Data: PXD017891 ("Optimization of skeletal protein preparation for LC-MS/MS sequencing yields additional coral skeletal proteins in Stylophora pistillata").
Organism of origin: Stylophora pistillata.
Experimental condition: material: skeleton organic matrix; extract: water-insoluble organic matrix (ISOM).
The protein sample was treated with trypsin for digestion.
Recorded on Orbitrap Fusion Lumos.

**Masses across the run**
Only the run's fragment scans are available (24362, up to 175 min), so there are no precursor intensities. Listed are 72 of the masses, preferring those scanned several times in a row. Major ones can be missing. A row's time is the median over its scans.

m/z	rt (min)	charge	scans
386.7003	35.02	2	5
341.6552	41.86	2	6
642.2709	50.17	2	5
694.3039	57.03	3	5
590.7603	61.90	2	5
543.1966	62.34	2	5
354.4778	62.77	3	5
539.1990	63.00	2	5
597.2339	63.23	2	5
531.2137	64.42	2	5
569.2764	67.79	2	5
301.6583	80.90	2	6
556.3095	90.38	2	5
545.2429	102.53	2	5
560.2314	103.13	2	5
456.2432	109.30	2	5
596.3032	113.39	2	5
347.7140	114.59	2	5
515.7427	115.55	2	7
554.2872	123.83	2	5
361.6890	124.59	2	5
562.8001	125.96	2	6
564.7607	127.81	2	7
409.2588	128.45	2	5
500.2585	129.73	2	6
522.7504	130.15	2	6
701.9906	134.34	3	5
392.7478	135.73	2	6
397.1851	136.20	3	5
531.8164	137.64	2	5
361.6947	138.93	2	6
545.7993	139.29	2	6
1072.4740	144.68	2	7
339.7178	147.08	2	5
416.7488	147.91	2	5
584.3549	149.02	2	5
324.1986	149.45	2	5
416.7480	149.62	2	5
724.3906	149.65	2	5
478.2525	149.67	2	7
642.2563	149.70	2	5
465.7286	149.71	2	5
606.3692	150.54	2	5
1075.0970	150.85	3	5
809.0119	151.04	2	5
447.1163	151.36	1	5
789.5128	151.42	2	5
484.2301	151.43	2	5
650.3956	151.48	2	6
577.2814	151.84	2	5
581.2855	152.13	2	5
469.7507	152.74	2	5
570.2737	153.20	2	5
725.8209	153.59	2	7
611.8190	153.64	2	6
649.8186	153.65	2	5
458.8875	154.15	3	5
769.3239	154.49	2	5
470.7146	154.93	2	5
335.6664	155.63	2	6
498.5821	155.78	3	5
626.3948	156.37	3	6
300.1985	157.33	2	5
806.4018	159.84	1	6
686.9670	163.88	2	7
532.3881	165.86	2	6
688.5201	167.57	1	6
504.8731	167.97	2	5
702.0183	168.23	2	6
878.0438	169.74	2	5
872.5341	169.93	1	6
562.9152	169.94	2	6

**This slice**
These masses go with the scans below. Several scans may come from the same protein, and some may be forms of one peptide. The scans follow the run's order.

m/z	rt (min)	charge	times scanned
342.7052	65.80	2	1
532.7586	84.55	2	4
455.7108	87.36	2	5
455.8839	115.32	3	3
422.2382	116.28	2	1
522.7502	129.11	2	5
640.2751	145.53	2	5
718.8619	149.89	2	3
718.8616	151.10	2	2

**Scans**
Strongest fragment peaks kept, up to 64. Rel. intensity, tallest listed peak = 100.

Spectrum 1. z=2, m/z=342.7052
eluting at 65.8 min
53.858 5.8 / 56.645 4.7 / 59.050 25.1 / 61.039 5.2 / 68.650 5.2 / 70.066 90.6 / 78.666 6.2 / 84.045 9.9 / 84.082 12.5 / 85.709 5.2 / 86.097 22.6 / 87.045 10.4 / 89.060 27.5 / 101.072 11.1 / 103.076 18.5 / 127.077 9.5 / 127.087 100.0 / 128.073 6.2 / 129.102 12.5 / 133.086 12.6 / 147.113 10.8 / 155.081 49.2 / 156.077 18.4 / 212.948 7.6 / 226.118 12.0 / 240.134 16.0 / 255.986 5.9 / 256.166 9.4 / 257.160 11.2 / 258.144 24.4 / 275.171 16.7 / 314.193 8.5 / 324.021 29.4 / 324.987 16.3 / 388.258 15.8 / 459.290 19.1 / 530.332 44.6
Suggested sequence: GPAAIQK
ID confidence: high, 95%
Source protein: Keratin, type I cytoskeletal 9 (KRT9, P35527, Homo sapiens) (or a close relative), a common contaminant
Identified fragments: 70.066 = imm P, 84.045 = imm Q-NH3, 84.082 = imm K-NH3, 86.097 = imm L/I, 101.072 = imm Q, 127.087 = a2, 129.102 = y1-H2O, 147.113 = y1, 155.081 = b2, 226.118 = b3, 240.134 = internal PAA, 256.166 = internal AAI, 257.160 = y5-NH3++, 258.144 = y2-NH3, 275.171 = y2, 314.193 = y6++, 388.258 = y3, 459.290 = y4, 530.332 = y5

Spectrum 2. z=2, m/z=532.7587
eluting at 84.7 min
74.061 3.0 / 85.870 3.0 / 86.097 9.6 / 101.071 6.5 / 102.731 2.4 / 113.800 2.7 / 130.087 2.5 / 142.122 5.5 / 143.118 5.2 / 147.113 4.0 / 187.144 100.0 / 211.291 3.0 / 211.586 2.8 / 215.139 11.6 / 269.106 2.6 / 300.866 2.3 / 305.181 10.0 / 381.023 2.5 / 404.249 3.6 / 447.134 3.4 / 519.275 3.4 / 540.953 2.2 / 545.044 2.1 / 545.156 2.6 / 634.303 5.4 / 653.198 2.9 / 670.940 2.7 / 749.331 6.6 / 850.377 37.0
Suggested sequence: TITDDDVSAK
ID confidence: very high, 99%
Source protein: Uncharacterized protein (AWC38_SpisGene4534, A0A2B4SQ90)
Identified fragments: 74.061 = a1, 86.097 = imm L/I, 130.087 = y1-NH3, 147.113 = y1, 187.144 = a2, 215.139 = b2, 305.181 = y3, 404.249 = y4, 447.134 = internal TDDD, 519.275 = y5, 634.303 = y6, 749.331 = y7, 850.377 = y8

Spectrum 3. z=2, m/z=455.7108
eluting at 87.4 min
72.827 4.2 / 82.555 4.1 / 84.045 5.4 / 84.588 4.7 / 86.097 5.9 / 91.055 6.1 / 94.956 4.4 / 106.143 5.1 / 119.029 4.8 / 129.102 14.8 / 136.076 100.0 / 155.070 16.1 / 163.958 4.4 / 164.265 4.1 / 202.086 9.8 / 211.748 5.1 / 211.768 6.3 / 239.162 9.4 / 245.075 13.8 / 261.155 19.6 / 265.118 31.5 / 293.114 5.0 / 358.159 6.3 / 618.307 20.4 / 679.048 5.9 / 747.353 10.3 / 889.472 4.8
Suggested sequence: YEDEINK
ID confidence: low, 40%
Source protein: Keratin, type II cytoskeletal 1 (KRT1, P04264, Homo sapiens) (or a close relative), a common contaminant, if the peptide is right
Identified fragments: 84.045 = imm E-H2O, 86.097 = imm L/I, 129.102 = y1-H2O, 136.076 = imm Y, 245.075 = internal ED, 261.155 = y2, 265.118 = a2, 293.114 = b2, 358.159 = internal DEI, 618.307 = y5, 747.353 = y6

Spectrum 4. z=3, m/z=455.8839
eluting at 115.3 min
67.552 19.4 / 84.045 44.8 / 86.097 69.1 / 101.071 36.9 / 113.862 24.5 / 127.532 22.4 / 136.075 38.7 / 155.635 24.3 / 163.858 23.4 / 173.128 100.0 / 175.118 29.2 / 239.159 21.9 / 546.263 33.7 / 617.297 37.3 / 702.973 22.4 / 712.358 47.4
Suggested sequence: no reliable match

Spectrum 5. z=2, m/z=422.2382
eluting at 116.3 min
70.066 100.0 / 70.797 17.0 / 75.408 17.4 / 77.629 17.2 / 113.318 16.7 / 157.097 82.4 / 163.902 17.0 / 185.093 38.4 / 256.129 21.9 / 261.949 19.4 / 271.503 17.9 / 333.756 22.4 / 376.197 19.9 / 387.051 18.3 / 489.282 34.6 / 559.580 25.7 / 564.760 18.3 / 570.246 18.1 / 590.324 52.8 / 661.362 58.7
Suggested sequence: VGPTVQSR
ID confidence: moderate, 65%
Source protein: Hemicentin-1 (HMCN1, A0A2B4SKM3), if the peptide is right
Identified fragments: 70.066 = imm P, 157.097 = b2, 256.129 = internal GPT, 489.282 = y4, 590.324 = y5

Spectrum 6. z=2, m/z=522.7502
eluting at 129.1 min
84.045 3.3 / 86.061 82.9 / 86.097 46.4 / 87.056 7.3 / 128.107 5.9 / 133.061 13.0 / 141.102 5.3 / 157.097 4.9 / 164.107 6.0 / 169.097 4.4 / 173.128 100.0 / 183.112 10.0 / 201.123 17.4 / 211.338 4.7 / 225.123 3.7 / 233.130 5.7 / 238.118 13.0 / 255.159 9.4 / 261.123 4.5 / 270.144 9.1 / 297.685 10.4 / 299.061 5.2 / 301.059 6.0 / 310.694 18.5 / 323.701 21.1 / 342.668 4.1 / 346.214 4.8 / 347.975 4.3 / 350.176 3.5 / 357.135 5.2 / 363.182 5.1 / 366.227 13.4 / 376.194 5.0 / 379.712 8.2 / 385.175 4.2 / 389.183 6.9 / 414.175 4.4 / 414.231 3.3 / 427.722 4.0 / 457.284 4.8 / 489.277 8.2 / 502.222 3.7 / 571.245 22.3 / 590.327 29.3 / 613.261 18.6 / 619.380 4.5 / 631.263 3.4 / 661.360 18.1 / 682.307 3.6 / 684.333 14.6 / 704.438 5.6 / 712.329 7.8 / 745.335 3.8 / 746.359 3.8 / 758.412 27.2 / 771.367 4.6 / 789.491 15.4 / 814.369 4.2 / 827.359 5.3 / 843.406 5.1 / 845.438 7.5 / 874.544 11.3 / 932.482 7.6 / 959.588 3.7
Suggested sequence: unidentified

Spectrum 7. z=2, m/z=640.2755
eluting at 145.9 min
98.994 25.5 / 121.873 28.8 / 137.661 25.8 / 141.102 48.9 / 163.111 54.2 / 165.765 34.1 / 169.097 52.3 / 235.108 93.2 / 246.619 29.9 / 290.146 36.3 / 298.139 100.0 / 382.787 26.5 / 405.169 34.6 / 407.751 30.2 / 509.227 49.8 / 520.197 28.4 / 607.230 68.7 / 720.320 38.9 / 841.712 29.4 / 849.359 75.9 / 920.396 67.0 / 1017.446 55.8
Suggested sequence: DFPAEISDDDR
ID confidence: very high, 99%
Source protein: Uncharacterized protein (AWC38_SpisGene4534, A0A2B4SQ90)
Identified fragments: 141.102 = internal PA-CO, 169.097 = internal PA, 235.108 = a2, 290.146 = y2, 298.139 = internal PAE, 405.169 = y3, 509.227 = y9++, 520.197 = y4, 607.230 = y5, 720.320 = y6, 849.359 = y7, 920.396 = y8, 1017.446 = y9

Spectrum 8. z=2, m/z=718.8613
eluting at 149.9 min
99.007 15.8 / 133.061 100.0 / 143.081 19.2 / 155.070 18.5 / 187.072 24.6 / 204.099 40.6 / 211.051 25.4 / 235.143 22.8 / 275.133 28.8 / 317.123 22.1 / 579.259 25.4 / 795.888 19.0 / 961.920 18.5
Suggested sequence: unknown

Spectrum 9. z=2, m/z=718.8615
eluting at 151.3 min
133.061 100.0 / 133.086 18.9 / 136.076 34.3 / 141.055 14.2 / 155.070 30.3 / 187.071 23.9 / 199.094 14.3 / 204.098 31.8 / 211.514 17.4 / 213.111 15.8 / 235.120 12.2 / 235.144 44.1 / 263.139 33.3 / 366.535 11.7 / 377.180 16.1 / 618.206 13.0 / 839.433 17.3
Suggested sequence: unknown

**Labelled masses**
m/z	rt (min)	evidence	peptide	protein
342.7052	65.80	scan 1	GPAAIQK	KRT9 of Homo sapiens (or a close relative), a contaminant
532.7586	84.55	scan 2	TITDDDVSAK	Uncharacterized protein (A0A2B4SQ90)
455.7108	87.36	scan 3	YEDEINK (only a guess)	KRT1 of Homo sapiens (or a close relative), a contaminant, if the peptide is right
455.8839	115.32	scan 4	unlabelled	-
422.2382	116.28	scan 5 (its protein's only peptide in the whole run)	VGPTVQSR (uncertain)	HMCN1, if the peptide is right (rests on one peptide)
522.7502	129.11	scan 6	unlabelled	-
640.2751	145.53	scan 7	DFPAEISDDDR	Uncharacterized protein (A0A2B4SQ90)
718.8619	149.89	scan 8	unlabelled	-
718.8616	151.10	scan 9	unlabelled	-

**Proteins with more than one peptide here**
- Scans 2 and 7: 2 peptides of Uncharacterized protein (AWC38_SpisGene4534, A0A2B4SQ90). These scans cover residues 37-46 and 228-238 of its 363 residues.